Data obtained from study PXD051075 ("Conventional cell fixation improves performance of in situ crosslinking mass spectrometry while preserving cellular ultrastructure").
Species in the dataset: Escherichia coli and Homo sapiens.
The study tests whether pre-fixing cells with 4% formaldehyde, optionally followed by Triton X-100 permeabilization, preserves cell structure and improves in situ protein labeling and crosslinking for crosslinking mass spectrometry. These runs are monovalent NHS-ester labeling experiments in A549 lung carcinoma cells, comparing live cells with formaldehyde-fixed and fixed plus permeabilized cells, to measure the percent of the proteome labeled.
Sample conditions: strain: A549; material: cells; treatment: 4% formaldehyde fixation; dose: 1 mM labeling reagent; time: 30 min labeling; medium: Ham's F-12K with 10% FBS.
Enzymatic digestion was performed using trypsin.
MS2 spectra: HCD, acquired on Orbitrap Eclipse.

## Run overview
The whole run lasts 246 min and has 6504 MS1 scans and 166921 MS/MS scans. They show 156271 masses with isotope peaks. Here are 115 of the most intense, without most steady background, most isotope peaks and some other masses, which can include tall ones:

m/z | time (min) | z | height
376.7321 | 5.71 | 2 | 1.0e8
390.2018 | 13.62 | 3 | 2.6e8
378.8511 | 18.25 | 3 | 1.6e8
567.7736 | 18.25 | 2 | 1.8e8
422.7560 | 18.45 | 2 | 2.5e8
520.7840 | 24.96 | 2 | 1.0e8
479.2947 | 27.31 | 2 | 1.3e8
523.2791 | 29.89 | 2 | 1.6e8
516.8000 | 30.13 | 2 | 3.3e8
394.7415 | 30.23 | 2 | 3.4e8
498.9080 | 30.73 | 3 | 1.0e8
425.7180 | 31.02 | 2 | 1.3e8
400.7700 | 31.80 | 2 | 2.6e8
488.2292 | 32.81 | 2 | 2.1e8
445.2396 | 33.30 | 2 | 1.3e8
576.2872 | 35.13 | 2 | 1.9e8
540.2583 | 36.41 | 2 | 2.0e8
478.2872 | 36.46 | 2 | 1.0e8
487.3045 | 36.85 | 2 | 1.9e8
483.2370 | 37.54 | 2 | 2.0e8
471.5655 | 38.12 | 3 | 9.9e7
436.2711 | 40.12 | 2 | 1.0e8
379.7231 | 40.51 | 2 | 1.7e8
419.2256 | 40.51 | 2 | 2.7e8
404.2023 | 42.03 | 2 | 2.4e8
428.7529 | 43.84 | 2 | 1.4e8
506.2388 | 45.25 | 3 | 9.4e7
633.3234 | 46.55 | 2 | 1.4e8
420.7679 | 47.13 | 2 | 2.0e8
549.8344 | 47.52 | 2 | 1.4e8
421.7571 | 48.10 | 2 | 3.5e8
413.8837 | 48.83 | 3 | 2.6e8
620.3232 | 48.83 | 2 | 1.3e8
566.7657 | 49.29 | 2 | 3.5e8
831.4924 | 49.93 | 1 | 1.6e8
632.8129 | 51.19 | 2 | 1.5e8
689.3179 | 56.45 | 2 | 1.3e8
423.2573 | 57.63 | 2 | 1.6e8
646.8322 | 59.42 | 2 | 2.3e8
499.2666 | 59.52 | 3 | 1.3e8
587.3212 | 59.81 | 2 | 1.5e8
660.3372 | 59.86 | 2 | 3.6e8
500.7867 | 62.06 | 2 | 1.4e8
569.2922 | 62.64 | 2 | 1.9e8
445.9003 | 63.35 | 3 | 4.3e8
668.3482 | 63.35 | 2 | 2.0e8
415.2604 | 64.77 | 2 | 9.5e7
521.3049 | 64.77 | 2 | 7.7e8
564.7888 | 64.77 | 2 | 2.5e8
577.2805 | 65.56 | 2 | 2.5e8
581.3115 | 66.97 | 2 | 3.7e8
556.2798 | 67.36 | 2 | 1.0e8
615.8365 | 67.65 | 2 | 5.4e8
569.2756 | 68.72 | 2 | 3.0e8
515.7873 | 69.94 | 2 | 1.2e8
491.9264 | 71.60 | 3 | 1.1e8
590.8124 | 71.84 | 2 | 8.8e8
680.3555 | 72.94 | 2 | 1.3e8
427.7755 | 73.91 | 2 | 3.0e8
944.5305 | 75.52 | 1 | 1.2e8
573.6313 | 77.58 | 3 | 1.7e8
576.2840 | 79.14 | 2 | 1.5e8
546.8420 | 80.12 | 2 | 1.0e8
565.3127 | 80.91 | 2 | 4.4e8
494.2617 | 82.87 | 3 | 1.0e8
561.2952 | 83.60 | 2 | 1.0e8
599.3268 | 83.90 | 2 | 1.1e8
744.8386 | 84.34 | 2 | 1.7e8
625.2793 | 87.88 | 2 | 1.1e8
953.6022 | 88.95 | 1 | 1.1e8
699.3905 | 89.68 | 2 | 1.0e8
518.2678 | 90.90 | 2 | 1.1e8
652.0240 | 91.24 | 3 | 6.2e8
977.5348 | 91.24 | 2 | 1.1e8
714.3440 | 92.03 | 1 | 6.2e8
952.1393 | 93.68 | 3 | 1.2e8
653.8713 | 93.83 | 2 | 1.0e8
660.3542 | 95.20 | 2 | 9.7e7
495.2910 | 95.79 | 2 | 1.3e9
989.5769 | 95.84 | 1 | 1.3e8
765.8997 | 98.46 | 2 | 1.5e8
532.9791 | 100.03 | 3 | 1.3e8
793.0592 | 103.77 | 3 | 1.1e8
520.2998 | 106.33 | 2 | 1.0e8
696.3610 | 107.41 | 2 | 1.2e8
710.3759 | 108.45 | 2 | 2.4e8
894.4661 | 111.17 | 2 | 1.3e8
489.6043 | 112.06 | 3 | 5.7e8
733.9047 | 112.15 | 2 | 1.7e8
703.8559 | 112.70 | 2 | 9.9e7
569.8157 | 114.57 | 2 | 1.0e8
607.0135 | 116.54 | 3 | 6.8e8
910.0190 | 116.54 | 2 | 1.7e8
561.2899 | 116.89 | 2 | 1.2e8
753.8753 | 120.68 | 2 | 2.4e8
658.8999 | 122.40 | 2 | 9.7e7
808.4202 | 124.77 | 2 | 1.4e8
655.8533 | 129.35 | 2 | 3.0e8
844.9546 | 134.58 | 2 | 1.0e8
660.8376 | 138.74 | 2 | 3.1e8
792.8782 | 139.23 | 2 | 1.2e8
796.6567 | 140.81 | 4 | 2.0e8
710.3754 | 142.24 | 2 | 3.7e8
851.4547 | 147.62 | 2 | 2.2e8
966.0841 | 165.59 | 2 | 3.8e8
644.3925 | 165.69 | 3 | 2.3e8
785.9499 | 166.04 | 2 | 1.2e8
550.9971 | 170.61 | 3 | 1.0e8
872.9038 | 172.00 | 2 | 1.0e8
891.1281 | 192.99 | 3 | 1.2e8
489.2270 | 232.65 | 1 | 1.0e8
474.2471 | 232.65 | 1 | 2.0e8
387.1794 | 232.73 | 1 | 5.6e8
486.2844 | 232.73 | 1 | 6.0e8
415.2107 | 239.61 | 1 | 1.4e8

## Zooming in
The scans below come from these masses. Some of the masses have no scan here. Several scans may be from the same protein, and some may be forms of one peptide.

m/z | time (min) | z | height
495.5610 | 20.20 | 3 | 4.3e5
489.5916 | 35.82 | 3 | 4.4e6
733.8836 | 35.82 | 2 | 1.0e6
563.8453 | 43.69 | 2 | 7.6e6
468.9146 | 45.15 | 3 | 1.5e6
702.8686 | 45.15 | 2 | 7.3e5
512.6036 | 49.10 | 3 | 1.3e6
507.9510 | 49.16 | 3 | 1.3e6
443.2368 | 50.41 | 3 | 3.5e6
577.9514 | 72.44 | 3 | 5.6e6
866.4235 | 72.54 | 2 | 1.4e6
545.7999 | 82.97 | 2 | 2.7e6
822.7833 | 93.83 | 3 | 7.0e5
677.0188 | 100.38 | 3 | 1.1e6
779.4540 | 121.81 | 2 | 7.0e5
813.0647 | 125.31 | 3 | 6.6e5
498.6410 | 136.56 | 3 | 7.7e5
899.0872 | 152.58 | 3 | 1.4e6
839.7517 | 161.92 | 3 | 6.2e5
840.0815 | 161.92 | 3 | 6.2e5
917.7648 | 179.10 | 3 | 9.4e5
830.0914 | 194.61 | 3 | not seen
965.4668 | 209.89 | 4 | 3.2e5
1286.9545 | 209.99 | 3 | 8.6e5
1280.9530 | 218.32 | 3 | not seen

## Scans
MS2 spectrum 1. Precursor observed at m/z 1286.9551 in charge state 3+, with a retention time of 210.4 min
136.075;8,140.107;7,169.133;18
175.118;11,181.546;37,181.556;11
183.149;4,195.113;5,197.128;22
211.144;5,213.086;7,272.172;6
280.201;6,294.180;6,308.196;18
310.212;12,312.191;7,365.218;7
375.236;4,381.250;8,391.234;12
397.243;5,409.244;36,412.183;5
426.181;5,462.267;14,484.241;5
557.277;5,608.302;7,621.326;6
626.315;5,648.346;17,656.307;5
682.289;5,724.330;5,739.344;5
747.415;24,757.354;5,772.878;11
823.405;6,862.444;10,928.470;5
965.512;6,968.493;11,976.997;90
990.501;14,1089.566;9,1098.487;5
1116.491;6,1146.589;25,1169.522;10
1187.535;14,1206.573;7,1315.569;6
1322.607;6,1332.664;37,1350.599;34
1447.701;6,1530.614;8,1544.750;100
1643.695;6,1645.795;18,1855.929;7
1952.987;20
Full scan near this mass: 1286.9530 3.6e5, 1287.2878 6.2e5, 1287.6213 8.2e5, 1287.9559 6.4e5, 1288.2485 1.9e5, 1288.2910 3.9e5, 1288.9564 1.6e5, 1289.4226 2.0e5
Fragment annotation: 175.118 y1; 375.236 y3; 462.267 y4; 648.346 y5; 747.415 y6; 862.444 y7; 990.501 y8; 1089.566 y9; 1146.589 y10; 1332.664 y11; 1447.701 y12; 1544.750 y13; 772.878 y13++; 1645.795 y14; 823.405 y14++; 1855.929 y16; 928.470 y16++; 1952.987 y17; 976.997 y17++; 626.315 b7; 757.354 b8; 1116.491 b12; 1187.535 b13; 1350.599 b14; 412.183 b5-H2O; 608.302 b7-H2O; 739.344 b8-H2O; 1098.487 b12-H2O; 1169.522 b13-H2O; 1322.607 a14; 169.133 internal-PV-CO; 183.149 internal-PL-CO; 195.113 internal-PP; 197.128 internal-PV; 211.144 internal-PL; 213.086 internal-PD; 294.180 internal-PLT-H2O; 308.196 internal-PPL; 310.212 internal-PVI; 312.191 internal-PLT; 397.243 internal-PVIS; 409.244 internal-PPLT; 557.277 internal-PVISC[+57.0215]; 621.326 internal-PPLTPD; 136.075 imm. Y
Candidate: SN[+0.9840]GLGPVMSGNTAYPVISC[+57.0215]PPLTPDWGVQDVWSSLR, high, 90%

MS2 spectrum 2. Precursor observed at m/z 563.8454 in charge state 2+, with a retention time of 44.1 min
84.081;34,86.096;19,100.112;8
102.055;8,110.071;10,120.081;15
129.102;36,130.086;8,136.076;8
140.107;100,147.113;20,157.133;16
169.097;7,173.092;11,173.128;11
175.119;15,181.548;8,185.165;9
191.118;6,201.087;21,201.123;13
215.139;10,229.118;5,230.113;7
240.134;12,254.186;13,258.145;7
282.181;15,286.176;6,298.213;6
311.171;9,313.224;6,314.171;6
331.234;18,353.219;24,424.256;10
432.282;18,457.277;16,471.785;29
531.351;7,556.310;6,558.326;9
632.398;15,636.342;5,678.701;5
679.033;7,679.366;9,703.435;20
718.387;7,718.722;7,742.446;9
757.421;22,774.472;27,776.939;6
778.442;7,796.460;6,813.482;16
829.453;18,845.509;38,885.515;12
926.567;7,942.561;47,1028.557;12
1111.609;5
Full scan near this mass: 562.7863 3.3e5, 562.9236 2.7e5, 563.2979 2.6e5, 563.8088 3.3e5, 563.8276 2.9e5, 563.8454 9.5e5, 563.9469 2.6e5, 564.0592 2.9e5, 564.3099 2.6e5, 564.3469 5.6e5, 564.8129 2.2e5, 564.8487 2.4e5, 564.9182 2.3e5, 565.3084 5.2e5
Fragment annotation: 175.119 y1; 703.435 y5; 774.472 y6; 845.509 y7; 169.097 b2; 282.181 b3; 353.219 b4; 424.256 b5; 254.186 a3; 240.134 internal-AAP; 84.081 imm. K-NH3; 86.096 imm. L/I; 120.081 imm. F
Candidate: APLAAPFKRR, very high, 99%

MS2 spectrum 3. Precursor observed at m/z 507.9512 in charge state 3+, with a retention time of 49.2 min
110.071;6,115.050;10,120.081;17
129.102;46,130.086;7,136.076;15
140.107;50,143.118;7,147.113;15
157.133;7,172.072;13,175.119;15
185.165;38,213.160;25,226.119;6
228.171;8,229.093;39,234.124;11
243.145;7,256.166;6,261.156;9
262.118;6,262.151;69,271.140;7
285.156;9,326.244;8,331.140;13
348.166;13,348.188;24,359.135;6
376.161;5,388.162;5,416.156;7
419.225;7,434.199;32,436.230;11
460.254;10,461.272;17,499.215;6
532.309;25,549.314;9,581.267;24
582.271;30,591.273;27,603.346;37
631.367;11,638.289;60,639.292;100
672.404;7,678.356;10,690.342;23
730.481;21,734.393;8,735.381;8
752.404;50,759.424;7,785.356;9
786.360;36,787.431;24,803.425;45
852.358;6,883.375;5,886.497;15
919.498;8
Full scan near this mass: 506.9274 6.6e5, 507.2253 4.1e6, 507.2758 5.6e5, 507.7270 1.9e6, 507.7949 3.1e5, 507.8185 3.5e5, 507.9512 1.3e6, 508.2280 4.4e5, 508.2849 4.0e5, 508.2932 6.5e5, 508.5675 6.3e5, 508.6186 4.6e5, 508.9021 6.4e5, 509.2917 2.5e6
Fragment annotation: 147.113 y1; 261.156 y2; 348.188 y3; 461.272 y4; 532.309 y5; 603.346 y6; 436.230 b3; 549.314 b4; 678.356 b5; 735.381 b6; 919.498 b7; 460.254 b7++; 129.102 y1-H2O; 130.086 y1-NH3; 243.145 y2-H2O; 157.133 a1; 110.071 imm. H
Candidate: K[+56.0262]NHLEGK[+56.0262]AAISNK, moderate, 75% / something unlisted, very low, 25%

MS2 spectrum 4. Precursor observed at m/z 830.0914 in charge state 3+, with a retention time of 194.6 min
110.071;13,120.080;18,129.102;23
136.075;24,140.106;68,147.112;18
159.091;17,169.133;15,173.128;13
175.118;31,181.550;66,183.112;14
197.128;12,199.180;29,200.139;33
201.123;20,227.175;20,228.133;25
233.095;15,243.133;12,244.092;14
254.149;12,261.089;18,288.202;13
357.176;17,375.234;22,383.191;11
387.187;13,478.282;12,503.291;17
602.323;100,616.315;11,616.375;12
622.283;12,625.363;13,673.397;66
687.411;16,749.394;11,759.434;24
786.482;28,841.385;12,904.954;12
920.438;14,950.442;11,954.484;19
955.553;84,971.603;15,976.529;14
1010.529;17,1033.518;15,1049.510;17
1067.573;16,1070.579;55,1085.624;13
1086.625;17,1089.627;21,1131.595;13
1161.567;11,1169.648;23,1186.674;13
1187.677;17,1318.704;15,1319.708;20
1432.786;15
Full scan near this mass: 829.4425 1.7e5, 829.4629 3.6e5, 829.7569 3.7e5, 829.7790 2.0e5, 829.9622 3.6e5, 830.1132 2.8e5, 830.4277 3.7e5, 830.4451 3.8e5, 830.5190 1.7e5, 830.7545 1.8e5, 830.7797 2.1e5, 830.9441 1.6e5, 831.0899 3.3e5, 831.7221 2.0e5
Fragment annotation: 175.118 y1; 288.202 y2; 375.234 y3; 503.291 y4; 616.375 y5; 673.397 y6; 786.482 y7; 1085.624 y9; 1186.674 y10; 244.092 b2; 357.176 b3; 841.385 b8; 1169.648 y10-NH3; 622.283 b6-NH3; 1086.625 y9 isotope; 1187.677 y10 isotope
Candidate: QDLPNAMAISEMTDK[+56.0262]LGLQSLR picked at isotope +1, high, 90%

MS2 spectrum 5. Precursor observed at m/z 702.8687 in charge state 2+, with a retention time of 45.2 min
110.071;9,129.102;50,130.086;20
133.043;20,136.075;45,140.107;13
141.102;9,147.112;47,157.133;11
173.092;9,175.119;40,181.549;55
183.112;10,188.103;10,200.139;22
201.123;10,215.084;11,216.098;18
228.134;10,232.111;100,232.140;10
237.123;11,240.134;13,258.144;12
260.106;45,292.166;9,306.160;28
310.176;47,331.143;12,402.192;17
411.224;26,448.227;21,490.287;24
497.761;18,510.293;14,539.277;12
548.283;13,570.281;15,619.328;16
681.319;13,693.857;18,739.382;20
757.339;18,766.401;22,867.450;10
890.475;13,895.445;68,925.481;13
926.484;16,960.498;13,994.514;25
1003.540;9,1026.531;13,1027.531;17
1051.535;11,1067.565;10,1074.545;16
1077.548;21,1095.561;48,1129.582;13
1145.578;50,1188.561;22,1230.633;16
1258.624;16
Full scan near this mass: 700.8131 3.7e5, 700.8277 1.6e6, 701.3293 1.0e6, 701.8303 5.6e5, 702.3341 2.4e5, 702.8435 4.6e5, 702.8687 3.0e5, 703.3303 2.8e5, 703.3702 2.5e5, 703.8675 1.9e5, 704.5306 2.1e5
Fragment annotation: 147.112 y1; 310.176 y2; 411.224 y3; 510.293 y4; 1003.540 y9; 402.192 b3; 570.281 b5; 766.401 b7; 895.445 b8; 448.227 b8++; 994.514 b9; 497.761 b9++; 1095.561 b10; 548.283 b10++; 1258.624 b11; 129.102 y1-H2O; 130.086 y1-NH3; 292.166 y2-H2O; 1077.548 b10-H2O; 539.277 b10-H2O++; 867.450 a8; 1067.565 a10; 1230.633 a11; 693.857 precursor-H2O++; 136.075 imm. Y
Candidate: MNRPAPVEVTYK, very high, 99%
Probably co-isolated: C[+57.0215]VANNQVETLEK (2+, m/z 702.84): 260.106 b2; 331.143 b3; 490.287 y4; 619.328 y5; 960.498 y8; 1074.545 y9; 1145.578 y10

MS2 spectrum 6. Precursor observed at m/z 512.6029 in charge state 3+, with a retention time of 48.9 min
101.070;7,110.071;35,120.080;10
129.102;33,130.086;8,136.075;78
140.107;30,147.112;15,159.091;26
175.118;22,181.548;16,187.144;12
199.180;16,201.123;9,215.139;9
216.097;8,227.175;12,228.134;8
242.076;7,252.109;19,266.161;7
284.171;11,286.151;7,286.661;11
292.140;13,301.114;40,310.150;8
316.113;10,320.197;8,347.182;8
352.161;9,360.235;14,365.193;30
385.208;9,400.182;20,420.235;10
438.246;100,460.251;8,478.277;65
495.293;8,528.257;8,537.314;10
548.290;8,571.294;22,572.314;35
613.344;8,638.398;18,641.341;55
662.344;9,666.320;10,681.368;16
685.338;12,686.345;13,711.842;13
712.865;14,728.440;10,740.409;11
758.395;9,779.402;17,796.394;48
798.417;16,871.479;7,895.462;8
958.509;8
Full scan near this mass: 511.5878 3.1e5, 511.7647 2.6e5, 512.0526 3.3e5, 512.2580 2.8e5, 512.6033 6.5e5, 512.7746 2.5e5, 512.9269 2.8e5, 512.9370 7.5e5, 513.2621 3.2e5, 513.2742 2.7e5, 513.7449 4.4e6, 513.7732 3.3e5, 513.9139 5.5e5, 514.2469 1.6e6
Fragment annotation: 147.112 y1; 284.171 y2; 438.246 y4; 537.314 y5; 681.368 y7; 796.394 y8; 895.462 y9; 252.109 b2; 365.193 b3; 478.277 b4; 641.341 b5; 740.409 b6; 129.102 y1-H2O; 130.086 y1-NH3; 266.161 y2-H2O; 420.235 y4-H2O; 347.182 b3-H2O; 686.345 b13-H2O++; 613.344 a5; 199.180 internal-II-CO; 227.175 internal-II; 228.134 internal-NI; 292.140 internal-PGH; 110.071 imm. H; 136.075 imm. Y
Candidate: HNIIYVN[+0.9840]GSVPGHK, very high, 99%

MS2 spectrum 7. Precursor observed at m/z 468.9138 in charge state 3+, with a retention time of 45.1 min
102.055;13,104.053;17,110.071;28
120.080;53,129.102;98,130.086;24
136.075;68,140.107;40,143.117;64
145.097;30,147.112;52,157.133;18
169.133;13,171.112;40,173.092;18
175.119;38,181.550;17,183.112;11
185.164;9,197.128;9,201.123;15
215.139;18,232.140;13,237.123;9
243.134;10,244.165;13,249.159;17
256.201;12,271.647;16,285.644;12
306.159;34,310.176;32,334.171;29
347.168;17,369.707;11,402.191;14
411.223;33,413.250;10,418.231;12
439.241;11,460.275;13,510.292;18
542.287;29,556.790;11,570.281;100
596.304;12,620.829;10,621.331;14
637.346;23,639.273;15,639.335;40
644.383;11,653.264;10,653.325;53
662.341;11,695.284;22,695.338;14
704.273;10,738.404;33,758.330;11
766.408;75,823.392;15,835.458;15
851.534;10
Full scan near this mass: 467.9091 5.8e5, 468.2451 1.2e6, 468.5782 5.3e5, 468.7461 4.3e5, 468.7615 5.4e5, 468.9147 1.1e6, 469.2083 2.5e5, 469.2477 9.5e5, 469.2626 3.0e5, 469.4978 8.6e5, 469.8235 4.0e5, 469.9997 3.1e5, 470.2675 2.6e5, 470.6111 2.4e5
The same neutral mass as scan 5, in a different charge state and at about the same time. Recurring here: scan 5's b3, b5, b7, y1, y2, y3 and y4.
Fragment annotation: 147.112 y1; 310.176 y2; 411.223 y3; 510.292 y4; 639.335 y5; 738.404 y6; 369.707 y6++; 835.458 y7; 418.231 y7++; 637.346 y11++; 402.191 b3; 570.281 b5; 285.644 b5++; 334.171 b6++; 766.408 b7; 129.102 y1-H2O; 130.086 y1-NH3; 542.287 a5; 439.241 internal-NRPA; 102.055 imm. E; 104.053 imm. M; 136.075 imm. Y
Candidate: MNRPAPVEVTYK, very high, 99%

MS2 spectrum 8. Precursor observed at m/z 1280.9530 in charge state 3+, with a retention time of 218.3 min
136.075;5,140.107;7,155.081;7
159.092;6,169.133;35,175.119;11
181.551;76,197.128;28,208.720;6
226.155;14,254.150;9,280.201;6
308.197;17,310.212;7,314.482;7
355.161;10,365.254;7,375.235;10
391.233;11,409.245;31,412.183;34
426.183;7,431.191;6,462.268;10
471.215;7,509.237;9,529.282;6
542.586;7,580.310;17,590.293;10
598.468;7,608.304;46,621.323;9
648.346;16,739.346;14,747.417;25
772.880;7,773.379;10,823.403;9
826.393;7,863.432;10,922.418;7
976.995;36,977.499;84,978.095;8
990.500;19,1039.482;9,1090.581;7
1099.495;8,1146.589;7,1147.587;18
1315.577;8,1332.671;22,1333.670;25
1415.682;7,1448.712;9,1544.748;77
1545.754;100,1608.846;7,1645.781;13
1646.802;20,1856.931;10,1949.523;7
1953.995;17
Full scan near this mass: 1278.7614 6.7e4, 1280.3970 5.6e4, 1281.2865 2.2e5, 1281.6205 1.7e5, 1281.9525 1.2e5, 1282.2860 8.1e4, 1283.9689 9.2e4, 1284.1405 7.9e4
Fragment annotation: 175.119 y1; 375.235 y3; 462.268 y4; 648.346 y5; 747.417 y6; 990.500 y8; 1146.589 y10; 1332.671 y11; 1544.748 y13; 772.880 y13++; 823.403 y14++; 976.995 y17++; 355.161 b4; 412.183 b5; 509.237 b6; 608.304 b7; 739.346 b8; 590.293 b7-H2O; 580.310 a7; 254.150 internal-GPV; 308.197 internal-PPL; 310.212 internal-PVI; 409.245 internal-PPLT; 621.323 internal-PPLTPD; 136.075 imm. Y; 159.092 imm. W; 773.379 y13++ isotope; 977.499 y17++ isotope; 1333.670 y11 isotope; 1545.754 y13 isotope
Candidate: SN[-17.0265]GLGPVMSGNTAYPVISC[+57.0215]PPLTPDWGVQDVWSSLR, very low, 35% / something unlisted, moderate, 65%

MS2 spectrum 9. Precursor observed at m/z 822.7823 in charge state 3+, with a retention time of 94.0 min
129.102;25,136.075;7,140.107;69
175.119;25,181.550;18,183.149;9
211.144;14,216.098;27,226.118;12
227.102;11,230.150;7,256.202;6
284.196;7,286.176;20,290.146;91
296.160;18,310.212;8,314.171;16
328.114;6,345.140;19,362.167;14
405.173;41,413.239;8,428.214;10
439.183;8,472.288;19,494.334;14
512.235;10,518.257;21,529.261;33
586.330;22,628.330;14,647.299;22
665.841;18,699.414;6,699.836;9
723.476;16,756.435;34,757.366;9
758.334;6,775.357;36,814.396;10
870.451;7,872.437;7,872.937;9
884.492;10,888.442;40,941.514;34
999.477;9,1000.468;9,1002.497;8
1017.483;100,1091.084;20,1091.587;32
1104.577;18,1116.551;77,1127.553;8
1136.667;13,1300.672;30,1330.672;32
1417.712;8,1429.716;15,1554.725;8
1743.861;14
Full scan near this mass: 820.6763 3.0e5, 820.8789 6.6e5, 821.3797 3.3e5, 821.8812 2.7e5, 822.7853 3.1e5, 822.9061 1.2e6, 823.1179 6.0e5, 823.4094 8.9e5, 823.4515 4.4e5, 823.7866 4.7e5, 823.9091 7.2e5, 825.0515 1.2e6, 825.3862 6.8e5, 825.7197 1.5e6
Fragment annotation: 175.119 y1; 472.288 y4; 586.330 y5; 699.414 y6; 756.435 y7; 884.492 y8; 941.514 y9; 1104.577 y10; 1330.672 y12; 665.841 y12++; 1417.712 y13; 1743.861 y16; 872.437 y16++; 1091.084 y20++; 286.176 b2; 723.476 b6; 1136.667 b10; 310.212 internal-PIV; 494.334 internal-K[+56.0262]PIV; 136.075 imm. Y; 872.937 y16++ isotope; 1091.587 y20++ isotope
Candidate: TK[+56.0262]PIVKPQTSPEYGQGINPISR, moderate, 80% / TKPIVK[+56.0262]PQTSPEYGQGINPISR, very low, 5% / something unlisted, very low, 15%
These differ only in where the modification sits.

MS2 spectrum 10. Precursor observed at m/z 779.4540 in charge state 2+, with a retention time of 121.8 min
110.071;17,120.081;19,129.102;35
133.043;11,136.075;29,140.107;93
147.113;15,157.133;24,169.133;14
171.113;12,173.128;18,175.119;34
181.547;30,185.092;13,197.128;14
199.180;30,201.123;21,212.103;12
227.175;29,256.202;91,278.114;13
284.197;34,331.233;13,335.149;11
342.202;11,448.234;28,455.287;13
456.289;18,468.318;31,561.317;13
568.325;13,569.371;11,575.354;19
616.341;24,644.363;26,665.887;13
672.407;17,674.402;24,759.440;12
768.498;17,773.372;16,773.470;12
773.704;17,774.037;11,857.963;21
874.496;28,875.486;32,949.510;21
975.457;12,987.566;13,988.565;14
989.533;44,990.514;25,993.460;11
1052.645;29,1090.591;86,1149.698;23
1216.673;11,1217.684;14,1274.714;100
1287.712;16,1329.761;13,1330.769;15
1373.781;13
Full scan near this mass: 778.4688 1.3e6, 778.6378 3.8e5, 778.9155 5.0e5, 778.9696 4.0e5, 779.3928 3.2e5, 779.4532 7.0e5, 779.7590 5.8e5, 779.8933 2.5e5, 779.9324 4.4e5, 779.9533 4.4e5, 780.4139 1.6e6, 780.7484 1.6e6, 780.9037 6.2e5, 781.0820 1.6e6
Fragment annotation: 175.119 y1; 335.149 y2; 448.234 y3; 561.317 y4; 674.402 y5; 773.470 y6; 1090.591 y9; 1274.714 y10; 1373.781 y11; 284.197 b2; 468.318 b3; 569.371 b4; 157.133 a1; 256.202 a2; 133.043 imm. C(cam)
Candidate: K[+56.0262]VK[+56.0262]TDTVLILC[+57.0215]R, moderate, 75% / [+56.0262]-KVK[+56.0262]TDTVLILC[+57.0215]R, very low, 15%
These differ only in where the modification sits.

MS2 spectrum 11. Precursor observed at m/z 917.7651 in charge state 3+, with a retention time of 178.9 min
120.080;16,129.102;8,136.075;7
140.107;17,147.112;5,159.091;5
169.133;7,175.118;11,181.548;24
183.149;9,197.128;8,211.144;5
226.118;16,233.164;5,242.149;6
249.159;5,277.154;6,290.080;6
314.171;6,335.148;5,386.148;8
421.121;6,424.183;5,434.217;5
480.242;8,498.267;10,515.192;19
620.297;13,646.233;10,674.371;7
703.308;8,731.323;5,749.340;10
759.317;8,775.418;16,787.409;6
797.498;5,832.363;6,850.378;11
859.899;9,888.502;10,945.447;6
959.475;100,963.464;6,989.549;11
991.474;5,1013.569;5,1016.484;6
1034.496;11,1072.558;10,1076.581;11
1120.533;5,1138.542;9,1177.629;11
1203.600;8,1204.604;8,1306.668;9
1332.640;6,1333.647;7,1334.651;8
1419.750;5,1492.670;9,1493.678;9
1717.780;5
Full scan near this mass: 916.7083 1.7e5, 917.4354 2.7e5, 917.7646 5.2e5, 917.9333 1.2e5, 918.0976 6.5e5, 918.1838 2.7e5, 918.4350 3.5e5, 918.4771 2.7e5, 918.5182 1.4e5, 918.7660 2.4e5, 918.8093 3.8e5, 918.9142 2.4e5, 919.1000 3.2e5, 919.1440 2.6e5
Fragment annotation: 175.118 y1; 335.148 y2; 434.217 y3; 620.297 y4; 749.340 y5; 959.475 y7; 480.242 y7++; 1072.558 y8; 1203.600 y9; 1332.640 y10; 1492.670 y11; 1717.780 y13; 703.308 b6; 850.378 b7; 963.464 b8; 1034.496 b9; 731.323 y5-H2O; 832.363 b7-H2O; 1016.484 b9-H2O; 183.149 internal-IP-CO; 211.144 internal-IP; 226.118 internal-PQ; 290.080 internal-C[+57.0215]E; 386.148 internal-PQC[+57.0215]; 421.121 internal-C[+57.0215]EM; 515.192 internal-PQC[+57.0215]E; 646.233 internal-PQC[+57.0215]EM; 759.317 internal-PQC[+57.0215]EMI; 120.080 imm. F; 159.091 imm. W; 1204.604 y9 isotope; 1333.647 y10 isotope; 1334.651 y10 2nd isotope; 1493.678 y11 isotope
Candidate: K[+56.0262]C[+57.0215]GETAFIAPQC[+57.0215]EMIPIEWVC[+57.0215]R, moderate, 65% / [+56.0262]-KC[+57.0215]GETAFIAPQC[+57.0215]EMIPIEWVC[+57.0215]R, very low, 15% / something unlisted, very low, 20%
These differ only in where the modification sits.

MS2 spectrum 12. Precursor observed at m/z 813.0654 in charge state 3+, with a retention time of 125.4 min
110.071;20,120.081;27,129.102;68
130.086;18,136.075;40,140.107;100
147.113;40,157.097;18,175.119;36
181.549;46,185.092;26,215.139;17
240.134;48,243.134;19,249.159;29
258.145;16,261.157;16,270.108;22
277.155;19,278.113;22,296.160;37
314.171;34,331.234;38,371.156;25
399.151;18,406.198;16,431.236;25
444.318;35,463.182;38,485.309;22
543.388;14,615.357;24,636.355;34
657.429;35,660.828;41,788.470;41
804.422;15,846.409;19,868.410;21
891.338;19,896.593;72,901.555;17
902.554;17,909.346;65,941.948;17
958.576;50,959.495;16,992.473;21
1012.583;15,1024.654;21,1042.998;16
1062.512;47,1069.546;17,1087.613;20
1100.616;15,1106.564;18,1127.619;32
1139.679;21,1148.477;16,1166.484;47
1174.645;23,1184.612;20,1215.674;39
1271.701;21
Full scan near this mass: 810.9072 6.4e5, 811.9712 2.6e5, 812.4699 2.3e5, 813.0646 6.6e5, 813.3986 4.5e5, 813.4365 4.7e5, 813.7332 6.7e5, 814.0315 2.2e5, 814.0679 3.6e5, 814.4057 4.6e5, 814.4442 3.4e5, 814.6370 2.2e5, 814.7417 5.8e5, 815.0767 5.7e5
Fragment annotation: 147.113 y1; 331.234 y2; 444.318 y3; 543.388 y4; 657.429 y5; 788.470 y6; 901.555 y7; 958.576 y8; 1087.613 y9; 1174.645 y10; 1271.701 y11; 636.355 y11++; 258.145 b2; 1166.484 b10; 129.102 y1-H2O; 130.086 y1-NH3; 240.134 b2-H2O; 1148.477 b10-H2O; 371.156 internal-PSEG; 463.182 internal-PSYD; 136.075 imm. Y; 902.554 y7 isotope
Candidate: EKPSYDTETDPSEGLMNVLK[+56.0262]K, high, 90%

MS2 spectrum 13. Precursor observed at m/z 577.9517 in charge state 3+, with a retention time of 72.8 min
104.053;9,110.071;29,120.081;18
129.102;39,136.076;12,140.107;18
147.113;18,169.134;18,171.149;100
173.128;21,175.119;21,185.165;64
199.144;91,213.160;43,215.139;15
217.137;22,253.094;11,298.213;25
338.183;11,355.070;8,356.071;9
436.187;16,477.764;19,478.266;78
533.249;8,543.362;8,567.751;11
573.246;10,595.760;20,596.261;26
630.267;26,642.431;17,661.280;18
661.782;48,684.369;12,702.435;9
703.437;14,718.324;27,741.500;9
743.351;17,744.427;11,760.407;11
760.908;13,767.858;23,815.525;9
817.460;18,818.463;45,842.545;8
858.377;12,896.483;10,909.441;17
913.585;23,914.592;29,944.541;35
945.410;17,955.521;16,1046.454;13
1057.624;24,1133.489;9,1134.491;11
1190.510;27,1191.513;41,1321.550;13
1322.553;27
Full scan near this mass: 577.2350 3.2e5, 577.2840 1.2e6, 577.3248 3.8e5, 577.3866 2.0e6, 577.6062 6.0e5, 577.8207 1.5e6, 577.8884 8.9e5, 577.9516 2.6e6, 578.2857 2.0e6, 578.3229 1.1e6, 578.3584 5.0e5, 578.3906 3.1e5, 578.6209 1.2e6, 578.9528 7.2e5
Fragment annotation: 147.113 y1; 436.187 y3; 573.246 y4; 630.267 y5; 743.351 y6; 858.377 y7; 945.410 y8; 1046.454 y9; 1133.489 y10; 1190.510 y11; 595.760 y11++; 1321.550 y12; 661.280 y12++; 199.144 b2; 298.213 b3; 129.102 y1-H2O; 171.149 a2; 104.053 imm. M; 110.071 imm. H; 596.261 y11++ isotope; 1134.491 y10 isotope
Candidate: VVVLMGSTSDLGHC[+57.0215]EK, very high, 99%

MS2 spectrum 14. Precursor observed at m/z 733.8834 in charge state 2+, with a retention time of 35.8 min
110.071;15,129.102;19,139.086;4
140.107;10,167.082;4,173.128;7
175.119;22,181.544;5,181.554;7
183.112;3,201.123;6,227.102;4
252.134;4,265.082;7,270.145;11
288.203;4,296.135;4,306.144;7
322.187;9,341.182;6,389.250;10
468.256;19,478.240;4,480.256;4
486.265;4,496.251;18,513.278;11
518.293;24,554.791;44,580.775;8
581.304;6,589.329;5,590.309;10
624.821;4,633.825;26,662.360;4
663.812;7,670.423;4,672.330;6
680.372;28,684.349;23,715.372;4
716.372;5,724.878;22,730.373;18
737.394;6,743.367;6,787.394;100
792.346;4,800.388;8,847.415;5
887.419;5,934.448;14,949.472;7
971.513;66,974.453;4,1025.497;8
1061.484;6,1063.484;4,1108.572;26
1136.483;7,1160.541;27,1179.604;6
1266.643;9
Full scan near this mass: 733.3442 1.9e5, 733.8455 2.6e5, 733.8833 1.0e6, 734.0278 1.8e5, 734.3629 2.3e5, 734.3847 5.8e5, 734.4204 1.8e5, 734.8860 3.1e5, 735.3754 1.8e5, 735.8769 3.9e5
Fragment annotation: 175.119 y1; 288.203 y2; 389.250 y3; 518.293 y4; 730.373 y6; 787.394 y7; 971.513 y8; 486.265 y8++; 1108.572 y9; 554.791 y9++; 1179.604 y10; 590.309 y10++; 1266.643 y11; 633.825 y11++; 684.349 y12++; 201.123 b2; 496.251 b5; 680.372 b6; 737.394 b7; 949.472 b9; 581.304 y10-H2O++; 624.821 y11-H2O++; 183.112 b2-H2O; 270.145 b3-H2O; 341.182 b4-H2O; 478.240 b5-H2O; 662.360 b6-H2O; 1061.484 b10-NH3; 173.128 a2; 468.256 a5; 724.878 precursor-H2O++; 296.135 internal-SAH; 322.187 internal-HK[+56.0262]; 480.256 internal-SAHK[+56.0262]; 110.071 imm. H
Candidate: VTSAHK[+56.0262]GPDETLR, high, 90%

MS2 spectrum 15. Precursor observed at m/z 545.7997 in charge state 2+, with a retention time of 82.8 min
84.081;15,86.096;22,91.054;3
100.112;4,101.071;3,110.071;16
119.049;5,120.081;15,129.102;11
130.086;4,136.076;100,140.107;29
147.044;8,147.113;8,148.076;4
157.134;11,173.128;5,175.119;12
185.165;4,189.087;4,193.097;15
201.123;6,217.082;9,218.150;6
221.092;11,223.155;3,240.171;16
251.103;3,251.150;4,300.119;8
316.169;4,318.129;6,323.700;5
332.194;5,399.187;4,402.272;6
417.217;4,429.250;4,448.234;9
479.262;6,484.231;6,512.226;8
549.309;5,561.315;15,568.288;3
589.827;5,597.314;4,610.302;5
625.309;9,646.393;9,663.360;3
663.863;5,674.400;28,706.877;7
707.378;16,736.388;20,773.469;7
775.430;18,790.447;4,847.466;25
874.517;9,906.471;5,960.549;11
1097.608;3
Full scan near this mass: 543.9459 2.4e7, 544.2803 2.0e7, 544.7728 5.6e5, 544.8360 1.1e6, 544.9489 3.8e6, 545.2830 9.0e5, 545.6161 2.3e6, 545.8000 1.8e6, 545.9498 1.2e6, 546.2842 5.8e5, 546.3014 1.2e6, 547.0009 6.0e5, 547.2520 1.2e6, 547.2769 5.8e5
Fragment annotation: 175.119 y1; 448.234 y3; 561.315 y4; 674.400 y5; 773.469 y6; 874.517 y7; 217.082 b2; 318.129 b3; 429.250 y7-NH3++; 300.119 b3-H2O; 399.187 b4-H2O; 189.087 a2; 86.096 imm. L/I
Candidate: TDTVLILC[+57.0215]R, very high, 99%

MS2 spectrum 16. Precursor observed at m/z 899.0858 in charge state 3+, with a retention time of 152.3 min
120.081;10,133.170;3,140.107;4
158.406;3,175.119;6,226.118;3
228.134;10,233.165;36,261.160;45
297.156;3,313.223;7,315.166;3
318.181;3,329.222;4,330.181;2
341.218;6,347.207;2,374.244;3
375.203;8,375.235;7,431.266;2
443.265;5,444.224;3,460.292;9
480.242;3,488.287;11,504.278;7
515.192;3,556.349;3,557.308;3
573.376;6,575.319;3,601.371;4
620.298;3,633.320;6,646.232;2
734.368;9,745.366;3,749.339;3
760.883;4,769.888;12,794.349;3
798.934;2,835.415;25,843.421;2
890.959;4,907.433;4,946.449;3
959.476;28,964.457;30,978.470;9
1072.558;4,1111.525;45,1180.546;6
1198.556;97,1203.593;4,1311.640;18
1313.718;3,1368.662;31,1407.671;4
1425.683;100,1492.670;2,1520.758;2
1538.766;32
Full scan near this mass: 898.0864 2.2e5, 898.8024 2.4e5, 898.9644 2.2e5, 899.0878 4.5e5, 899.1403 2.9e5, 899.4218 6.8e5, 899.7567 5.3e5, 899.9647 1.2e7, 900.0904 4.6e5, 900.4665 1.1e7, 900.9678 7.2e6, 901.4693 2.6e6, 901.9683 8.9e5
Fragment annotation: 175.119 y1; 620.298 y4; 749.339 y5; 959.476 y7; 480.242 y7++; 1072.558 y8; 794.349 b7; 907.433 b8; 978.470 b9; 120.081 imm. F
Candidate: KC[+57.0215]GETAFIAPQC[+57.0215]EMIPIEWVC[+57.0215]R, high, 90%
Probably co-isolated: LFIGGLSFETTEESLR (2+, m/z 899.96): 261.160 b2; 374.244 b3; 375.235 y3; 431.266 b4; 488.287 b5; 504.278 y4; 601.371 b6; 633.320 y5; 734.368 y6; 835.415 y7; 964.457 y8; 1111.525 y9; 1198.556 y10; 1311.640 y11; 1368.662 y12; 1425.683 y13; 1538.766 y14

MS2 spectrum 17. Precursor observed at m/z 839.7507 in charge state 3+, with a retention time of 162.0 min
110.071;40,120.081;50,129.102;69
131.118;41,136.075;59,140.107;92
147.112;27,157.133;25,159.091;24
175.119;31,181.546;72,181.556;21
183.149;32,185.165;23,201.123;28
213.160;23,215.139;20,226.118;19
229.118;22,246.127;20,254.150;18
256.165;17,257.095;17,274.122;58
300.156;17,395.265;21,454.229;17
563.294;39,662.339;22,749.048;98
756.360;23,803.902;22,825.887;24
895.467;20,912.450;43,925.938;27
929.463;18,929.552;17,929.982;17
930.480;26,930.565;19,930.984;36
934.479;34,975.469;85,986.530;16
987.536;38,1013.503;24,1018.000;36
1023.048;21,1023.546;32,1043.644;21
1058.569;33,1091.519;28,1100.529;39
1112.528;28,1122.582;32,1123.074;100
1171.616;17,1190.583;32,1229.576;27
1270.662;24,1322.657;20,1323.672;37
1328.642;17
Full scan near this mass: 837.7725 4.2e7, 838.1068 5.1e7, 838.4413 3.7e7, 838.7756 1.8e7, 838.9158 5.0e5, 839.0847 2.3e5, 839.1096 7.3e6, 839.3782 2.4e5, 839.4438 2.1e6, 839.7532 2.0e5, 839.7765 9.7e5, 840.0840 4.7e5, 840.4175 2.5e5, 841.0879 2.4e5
Fragment annotation: 175.119 y1; 563.294 y5; 975.469 y8; 1112.528 y9; 1322.657 y11; 274.122 b2; 912.450 b7; 1018.000 b16-NH3++; 246.127 a2; 395.265 internal-PLK[+56.0262]; 110.071 imm. H; 120.081 imm. F; 159.091 imm. W
Candidate: LC[+57.0215]PLK[+56.0262]DEPWPIHPWEPGSFR, very low, 30% / something unlisted, moderate, 70%

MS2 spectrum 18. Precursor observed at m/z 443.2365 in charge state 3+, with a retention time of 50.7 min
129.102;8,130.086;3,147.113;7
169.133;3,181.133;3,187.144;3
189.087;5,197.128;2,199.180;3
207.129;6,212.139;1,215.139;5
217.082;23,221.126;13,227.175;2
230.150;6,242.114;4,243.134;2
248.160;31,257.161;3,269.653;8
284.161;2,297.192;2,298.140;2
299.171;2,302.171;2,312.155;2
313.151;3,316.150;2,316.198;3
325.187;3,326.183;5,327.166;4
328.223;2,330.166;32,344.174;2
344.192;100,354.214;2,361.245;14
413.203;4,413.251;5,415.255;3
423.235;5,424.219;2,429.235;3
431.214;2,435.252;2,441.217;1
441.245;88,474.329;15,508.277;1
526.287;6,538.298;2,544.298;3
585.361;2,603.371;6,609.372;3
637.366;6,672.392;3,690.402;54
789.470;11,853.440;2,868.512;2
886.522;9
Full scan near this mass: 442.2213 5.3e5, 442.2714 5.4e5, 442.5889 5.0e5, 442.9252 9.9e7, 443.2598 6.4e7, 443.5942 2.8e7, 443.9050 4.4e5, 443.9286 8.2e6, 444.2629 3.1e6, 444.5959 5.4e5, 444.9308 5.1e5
Fragment annotation: none
Candidate: not identified

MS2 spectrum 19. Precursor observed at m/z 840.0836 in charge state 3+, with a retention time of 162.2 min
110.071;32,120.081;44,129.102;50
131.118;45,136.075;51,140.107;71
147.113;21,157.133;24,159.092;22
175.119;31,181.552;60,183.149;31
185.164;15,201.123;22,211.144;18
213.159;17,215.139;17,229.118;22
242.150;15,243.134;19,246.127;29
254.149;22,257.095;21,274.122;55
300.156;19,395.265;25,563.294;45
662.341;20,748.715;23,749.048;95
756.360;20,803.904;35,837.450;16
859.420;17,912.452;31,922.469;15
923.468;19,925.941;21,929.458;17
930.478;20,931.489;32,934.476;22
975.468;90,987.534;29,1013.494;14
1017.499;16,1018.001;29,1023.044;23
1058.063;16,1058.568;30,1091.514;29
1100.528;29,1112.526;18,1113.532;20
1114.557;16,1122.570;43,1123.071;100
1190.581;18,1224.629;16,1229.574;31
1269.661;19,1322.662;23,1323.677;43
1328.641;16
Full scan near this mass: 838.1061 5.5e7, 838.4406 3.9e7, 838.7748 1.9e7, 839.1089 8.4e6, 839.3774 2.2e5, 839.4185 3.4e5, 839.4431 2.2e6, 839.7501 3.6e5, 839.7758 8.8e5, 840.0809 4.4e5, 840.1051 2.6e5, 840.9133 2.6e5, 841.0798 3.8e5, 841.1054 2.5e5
Fragment annotation: 175.119 y1; 563.294 y5; 975.468 y8; 1112.526 y9; 1322.662 y11; 1018.001 y16++; 1123.071 y18++; 749.048 y18+++; 274.122 b2; 1114.557 y18-NH3++; 246.127 a2; 110.071 imm. H; 120.081 imm. F; 159.092 imm. W; 1113.532 y9 isotope
Candidate: LC[+57.0215]PLK[+57.0215]DEPWPIHPWEPGSFR, very low, 30% / something unlisted, moderate, 70%

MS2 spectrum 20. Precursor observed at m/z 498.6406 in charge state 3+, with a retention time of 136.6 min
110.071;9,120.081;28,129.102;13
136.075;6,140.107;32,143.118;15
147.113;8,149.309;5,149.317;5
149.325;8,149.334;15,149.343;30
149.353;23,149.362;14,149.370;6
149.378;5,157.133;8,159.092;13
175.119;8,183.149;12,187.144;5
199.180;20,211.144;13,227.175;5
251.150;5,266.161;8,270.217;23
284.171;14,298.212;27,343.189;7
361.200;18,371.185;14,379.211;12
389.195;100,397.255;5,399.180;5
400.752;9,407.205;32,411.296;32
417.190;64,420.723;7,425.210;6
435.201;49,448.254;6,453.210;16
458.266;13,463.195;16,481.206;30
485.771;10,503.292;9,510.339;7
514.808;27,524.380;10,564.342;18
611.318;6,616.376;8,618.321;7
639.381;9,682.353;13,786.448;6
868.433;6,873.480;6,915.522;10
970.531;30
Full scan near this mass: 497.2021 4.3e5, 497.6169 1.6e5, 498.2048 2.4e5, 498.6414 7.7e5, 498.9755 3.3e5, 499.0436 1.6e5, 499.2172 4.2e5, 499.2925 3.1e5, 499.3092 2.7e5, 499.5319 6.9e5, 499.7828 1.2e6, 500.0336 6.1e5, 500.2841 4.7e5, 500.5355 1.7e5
Fragment annotation: 147.113 y1; 284.171 y2; 397.255 y3; 510.339 y4; 639.381 y5; 786.448 y6; 873.480 y7; 970.531 y8; 485.771 y8++; 227.175 b2; 411.296 b3; 524.380 b4; 129.102 y1-H2O; 266.161 y2-H2O; 199.180 a2; 110.071 imm. H; 120.081 imm. F
Candidate: ILK[+56.0262]LPSFELLHK, high, 90%

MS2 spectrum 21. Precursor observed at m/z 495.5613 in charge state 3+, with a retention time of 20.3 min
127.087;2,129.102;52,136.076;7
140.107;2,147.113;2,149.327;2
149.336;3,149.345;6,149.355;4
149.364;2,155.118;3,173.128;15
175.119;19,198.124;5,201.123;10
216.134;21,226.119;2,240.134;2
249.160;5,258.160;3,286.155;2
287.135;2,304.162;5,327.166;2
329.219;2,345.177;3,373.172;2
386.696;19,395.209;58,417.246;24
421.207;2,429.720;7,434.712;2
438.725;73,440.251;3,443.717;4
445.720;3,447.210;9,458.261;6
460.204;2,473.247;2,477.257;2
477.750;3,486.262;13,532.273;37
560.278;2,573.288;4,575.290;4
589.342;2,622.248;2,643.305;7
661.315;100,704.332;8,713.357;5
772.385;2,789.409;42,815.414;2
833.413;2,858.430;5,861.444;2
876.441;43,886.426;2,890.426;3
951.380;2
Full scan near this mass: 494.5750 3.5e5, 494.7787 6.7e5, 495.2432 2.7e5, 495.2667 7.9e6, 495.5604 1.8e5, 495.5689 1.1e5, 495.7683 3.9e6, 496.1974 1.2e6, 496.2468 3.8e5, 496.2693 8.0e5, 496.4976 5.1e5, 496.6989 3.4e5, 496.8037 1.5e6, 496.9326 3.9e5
Fragment annotation: 175.119 y1; 951.380 y8; 622.248 y10++; 136.076 imm. Y
Candidate: KIYEDGDDDMKR, high, 90%

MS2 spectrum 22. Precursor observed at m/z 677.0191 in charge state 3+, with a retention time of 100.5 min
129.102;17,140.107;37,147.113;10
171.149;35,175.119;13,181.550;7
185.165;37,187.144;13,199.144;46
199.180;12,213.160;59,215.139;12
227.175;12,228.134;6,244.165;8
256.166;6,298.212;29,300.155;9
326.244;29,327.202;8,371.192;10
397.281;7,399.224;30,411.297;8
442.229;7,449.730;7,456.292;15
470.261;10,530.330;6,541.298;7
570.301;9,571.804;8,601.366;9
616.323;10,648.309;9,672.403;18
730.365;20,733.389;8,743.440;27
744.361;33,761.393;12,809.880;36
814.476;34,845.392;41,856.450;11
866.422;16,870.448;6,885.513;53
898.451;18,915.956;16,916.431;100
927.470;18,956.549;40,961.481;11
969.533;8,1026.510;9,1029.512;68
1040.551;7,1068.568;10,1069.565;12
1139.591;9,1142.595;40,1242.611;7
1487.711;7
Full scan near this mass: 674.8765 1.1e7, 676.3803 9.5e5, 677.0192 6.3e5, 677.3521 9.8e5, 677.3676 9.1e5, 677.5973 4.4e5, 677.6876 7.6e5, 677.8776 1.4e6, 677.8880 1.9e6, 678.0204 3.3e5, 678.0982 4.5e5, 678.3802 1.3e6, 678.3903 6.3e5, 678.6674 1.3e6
Relative to scan 13, the neutral mass is about 297.20 Da heavier. Shared peaks include scan 13's b2, b3 and y1. Shifted by that mass: that scan's y3 to 733.389 (y5 here), y4 to 870.448 (y6 here), y5 to 927.470 (y7 here), y6 to 1040.551 (y8 here), y8 to 1242.611 (y10 here).
Fragment annotation: 147.113 y1; 733.389 y5; 870.448 y6; 927.470 y7; 1040.551 y8; 1242.611 y10; 1487.711 y13; 744.361 y13++; 809.880 y14++; 866.422 y15++; 915.956 y16++; 199.144 b2; 298.212 b3; 411.297 b4; 129.102 y1-H2O; 856.450 b9-H2O; 171.149 a2
Candidate: VVVLMGSTSDLGHC[+57.0215]EK[+56.0262]IK, high, 90%

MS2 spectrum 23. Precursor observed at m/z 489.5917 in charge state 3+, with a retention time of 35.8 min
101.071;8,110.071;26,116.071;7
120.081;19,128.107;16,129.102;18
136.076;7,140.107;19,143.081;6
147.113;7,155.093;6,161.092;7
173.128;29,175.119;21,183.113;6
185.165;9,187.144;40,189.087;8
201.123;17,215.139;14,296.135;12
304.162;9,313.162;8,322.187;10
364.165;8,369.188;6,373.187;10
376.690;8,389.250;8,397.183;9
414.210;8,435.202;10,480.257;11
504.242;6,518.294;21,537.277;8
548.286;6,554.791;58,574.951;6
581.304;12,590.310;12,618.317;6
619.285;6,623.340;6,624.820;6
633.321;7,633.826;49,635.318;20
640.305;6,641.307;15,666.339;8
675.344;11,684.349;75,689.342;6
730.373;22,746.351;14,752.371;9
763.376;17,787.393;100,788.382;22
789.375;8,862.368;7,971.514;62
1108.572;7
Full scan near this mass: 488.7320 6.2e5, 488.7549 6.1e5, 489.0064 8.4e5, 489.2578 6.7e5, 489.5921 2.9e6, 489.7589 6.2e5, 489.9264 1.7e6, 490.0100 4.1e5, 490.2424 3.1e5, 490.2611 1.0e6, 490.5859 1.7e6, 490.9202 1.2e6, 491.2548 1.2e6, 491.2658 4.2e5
Same neutral mass as scan 14, in a different charge state and at about the same time. Shared peaks include scan 14's y6, y7, y8, y9, y9++, y10++, y11++ and y12++.
Fragment annotation: 175.119 y1; 389.250 y3; 518.294 y4; 633.321 y5; 730.373 y6; 787.393 y7; 971.514 y8; 1108.572 y9; 554.791 y9++; 590.310 y10++; 633.826 y11++; 684.349 y12++; 201.123 b2; 581.304 y10-H2O++; 624.820 y11-H2O++; 675.344 y12-H2O++; 183.113 b2-H2O; 173.128 a2; 161.092 internal-TS-CO; 187.144 internal-TL-CO; 189.087 internal-TS; 215.139 internal-TL; 296.135 internal-SAH; 322.187 internal-HK[+56.0262]; 397.183 internal-TSAH; 480.257 internal-SAHK[+56.0262]; 110.071 imm. H
Candidate: VTSAHK[+56.0262]GPDETLR, high, 90%

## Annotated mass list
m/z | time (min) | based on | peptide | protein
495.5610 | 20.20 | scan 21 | KIYEDGDDDMKR | CACYBP
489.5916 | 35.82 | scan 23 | VTSAHK[+56.0262]GPDETLR | PAICS
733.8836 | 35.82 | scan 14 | VTSAHK[+56.0262]GPDETLR | PAICS
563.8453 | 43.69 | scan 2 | APLAAPFKRR | ERCC6L2
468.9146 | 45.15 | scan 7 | MNRPAPVEVTYK | PTP4A1
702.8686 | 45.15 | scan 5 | MNRPAPVEVTYK | PTP4A1
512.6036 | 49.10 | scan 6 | HNIIYVN[+0.9840]GSVPGHK | MRPL3
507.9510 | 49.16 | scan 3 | K[+56.0262]NHLEGK[+56.0262]AAISNK (uncertain) | PAICS, if the peptide is right
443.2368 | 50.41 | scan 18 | unknown | -
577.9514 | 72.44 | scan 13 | VVVLMGSTSDLGHC[+57.0215]EK | PAICS
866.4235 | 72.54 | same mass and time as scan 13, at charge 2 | VVVLMGSTSDLGHC[+57.0215]EK | PAICS
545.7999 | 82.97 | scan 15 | TDTVLILC[+57.0215]R | CACYBP
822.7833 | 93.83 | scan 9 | TK[+56.0262]PIVKPQTSPEYGQGINPISR (site uncertain) | STAU1
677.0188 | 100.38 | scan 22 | VVVLMGSTSDLGHC[+57.0215]EK[+56.0262]IK | PAICS
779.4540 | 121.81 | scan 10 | K[+56.0262]VK[+56.0262]TDTVLILC[+57.0215]R (site uncertain) | CACYBP
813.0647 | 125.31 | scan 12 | EKPSYDTETDPSEGLMNVLK[+56.0262]K | CACYBP
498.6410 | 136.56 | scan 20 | ILK[+56.0262]LPSFELLHK | DDB1
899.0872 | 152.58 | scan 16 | KC[+57.0215]GETAFIAPQC[+57.0215]EMIPIEWVC[+57.0215]R | PAICS
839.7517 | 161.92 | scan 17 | LC[+57.0215]PLK[+56.0262]DEPWPIHPWEPGSFR (only a guess) | MRPL3, if the peptide is right
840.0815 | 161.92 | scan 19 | LC[+57.0215]PLK[+57.0215]DEPWPIHPWEPGSFR (only a guess) | MRPL3, if the peptide is right
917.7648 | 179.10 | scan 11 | K[+56.0262]C[+57.0215]GETAFIAPQC[+57.0215]EMIPIEWVC[+57.0215]R (uncertain) | PAICS, if the peptide is right
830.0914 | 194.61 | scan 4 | QDLPNAMAISEMTDK[+56.0262]LGLQSLR picked at isotope +1 | ARF4
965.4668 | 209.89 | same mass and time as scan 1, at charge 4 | SN[+0.9840]GLGPVMSGNTAYPVISC[+57.0215]PPLTPDWGVQDVWSSLR | PAICS
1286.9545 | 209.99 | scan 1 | SN[+0.9840]GLGPVMSGNTAYPVISC[+57.0215]PPLTPDWGVQDVWSSLR | PAICS
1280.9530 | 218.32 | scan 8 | SN[-17.0265]GLGPVMSGNTAYPVISC[+57.0215]PPLTPDWGVQDVWSSLR (only a guess) | PAICS, if the peptide is right

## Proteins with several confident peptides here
- Scans 1, 13, 14, 16, 22 and 23: 5 peptides of Bifunctional phosphoribosylaminoimidazole carboxylase/phosphoribosylaminoimidazole succinocarboxamide synthetase (PAICS, P22234). These scans cover residues 80-101, 268-285, 299-311 and 332-367 of its 425 residues. Scans 3, 8 and 11 may belong here too.
- Scans 10, 12, 15 and 21: 4 peptides of Calcyclin-binding protein (CACYBP, Q9HB71). These scans cover residues 144-155 and 177-208 of its 228 residues.